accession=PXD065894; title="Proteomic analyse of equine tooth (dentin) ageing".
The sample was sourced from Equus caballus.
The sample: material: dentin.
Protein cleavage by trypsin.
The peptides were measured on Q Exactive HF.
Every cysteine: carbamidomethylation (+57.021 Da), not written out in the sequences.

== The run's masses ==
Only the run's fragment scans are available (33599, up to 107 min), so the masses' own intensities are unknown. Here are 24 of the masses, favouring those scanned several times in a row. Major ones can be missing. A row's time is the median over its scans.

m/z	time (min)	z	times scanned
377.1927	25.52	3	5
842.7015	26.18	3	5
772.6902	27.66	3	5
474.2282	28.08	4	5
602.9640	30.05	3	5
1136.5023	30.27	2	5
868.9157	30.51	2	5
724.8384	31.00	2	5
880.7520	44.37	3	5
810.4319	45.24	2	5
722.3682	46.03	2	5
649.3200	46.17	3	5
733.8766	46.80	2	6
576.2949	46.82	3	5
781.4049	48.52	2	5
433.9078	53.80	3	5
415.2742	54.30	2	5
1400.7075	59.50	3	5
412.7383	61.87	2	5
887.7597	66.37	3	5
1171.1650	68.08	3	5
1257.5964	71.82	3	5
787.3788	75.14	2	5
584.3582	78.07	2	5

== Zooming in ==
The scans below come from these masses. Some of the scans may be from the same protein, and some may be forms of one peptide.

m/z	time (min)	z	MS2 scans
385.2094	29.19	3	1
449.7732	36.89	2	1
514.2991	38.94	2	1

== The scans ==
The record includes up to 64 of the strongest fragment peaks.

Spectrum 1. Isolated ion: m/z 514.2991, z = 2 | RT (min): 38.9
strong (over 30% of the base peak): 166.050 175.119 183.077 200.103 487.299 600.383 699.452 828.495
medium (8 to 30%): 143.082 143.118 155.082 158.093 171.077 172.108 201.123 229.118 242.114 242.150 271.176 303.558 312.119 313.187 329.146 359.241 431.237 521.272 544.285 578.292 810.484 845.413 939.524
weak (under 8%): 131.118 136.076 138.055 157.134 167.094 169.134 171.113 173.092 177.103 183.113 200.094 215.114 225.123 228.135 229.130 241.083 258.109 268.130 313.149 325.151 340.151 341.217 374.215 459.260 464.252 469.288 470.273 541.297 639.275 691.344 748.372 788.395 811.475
Interpreted peaks: y1-NH3 = 158.093; a2 = 172.108; y1 = 175.119; b2-NH3 = 183.077; b2 = 200.103; int(EV-CO) = 201.123; int(EV) = 229.118; int(LQ) = 242.150; int(QE) = 258.109; y2-NH3 = 271.176; b3-NH3 = 312.119; int(LQA) = 313.187; b3 = 329.146; int(VLQ) = 341.217; y3 = 359.241; y4-H2O = 469.288; y4-NH3 = 470.273; y4 = 487.299; b5 = 541.297; y5 = 600.383; y6 = 699.452; y7-H2O = 810.484; y7-NH3 = 811.475; y7 = 828.495; y8-NH3 = 939.524
Leading candidate: AQEVLQAIR
Probability correct: 99%

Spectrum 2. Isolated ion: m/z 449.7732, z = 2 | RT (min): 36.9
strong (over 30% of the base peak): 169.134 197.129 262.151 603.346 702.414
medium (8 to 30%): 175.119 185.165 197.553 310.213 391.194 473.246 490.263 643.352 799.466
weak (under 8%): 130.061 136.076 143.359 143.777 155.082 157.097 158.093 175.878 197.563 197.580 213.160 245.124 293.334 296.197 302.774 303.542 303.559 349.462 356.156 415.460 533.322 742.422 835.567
Interpreted peaks: y1-NH3 = 158.093; a2 = 169.134; y1 = 175.119; int(VL-CO) = 185.165; b2 = 197.129; int(VL) = 213.160; y2-NH3 = 245.124; y2 = 262.151; b3 = 296.197; int(PVL) = 310.213; y3 = 391.194; y4 = 490.263; y5 = 603.346; y6 = 702.414; y7 = 799.466
Leading candidate: VPVLVESR
Probability correct: 99%

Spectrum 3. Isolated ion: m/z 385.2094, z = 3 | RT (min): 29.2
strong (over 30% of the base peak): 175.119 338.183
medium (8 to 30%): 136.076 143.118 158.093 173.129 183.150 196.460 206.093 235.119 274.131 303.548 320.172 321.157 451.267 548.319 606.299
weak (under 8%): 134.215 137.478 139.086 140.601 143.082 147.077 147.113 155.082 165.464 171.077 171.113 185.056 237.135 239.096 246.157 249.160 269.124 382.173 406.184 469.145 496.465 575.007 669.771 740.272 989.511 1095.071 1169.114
Interpreted peaks: Y immonium = 136.076; int(PG) = 155.082; y1-NH3 = 158.093; a2 = 173.129; y1 = 175.119; int(HP) = 235.119; int(VH) = 237.135; int(PGN) = 269.124; b3-H2O = 320.172; y2-NH3 = 321.157; b3 = 338.183; int(HPGN) = 406.184; y3 = 451.267; y4 = 548.319; b6 = 606.299
Leading candidate: TVHPGNPIYR
Probability correct: 90%

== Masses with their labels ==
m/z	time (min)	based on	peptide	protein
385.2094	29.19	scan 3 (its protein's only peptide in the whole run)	TVHPGNPIYR	ENAM (rests on one peptide)
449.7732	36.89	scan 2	VPVLVESR	QSOX1
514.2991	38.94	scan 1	AQEVLQAIR	QSOX1

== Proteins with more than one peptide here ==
- Scans 1 and 2: 2 peptides of Sulfhydryl oxidase (QSOX1, A0A9L0RP87). These scans cover residues 248-255 and 390-398 of its 711 residues.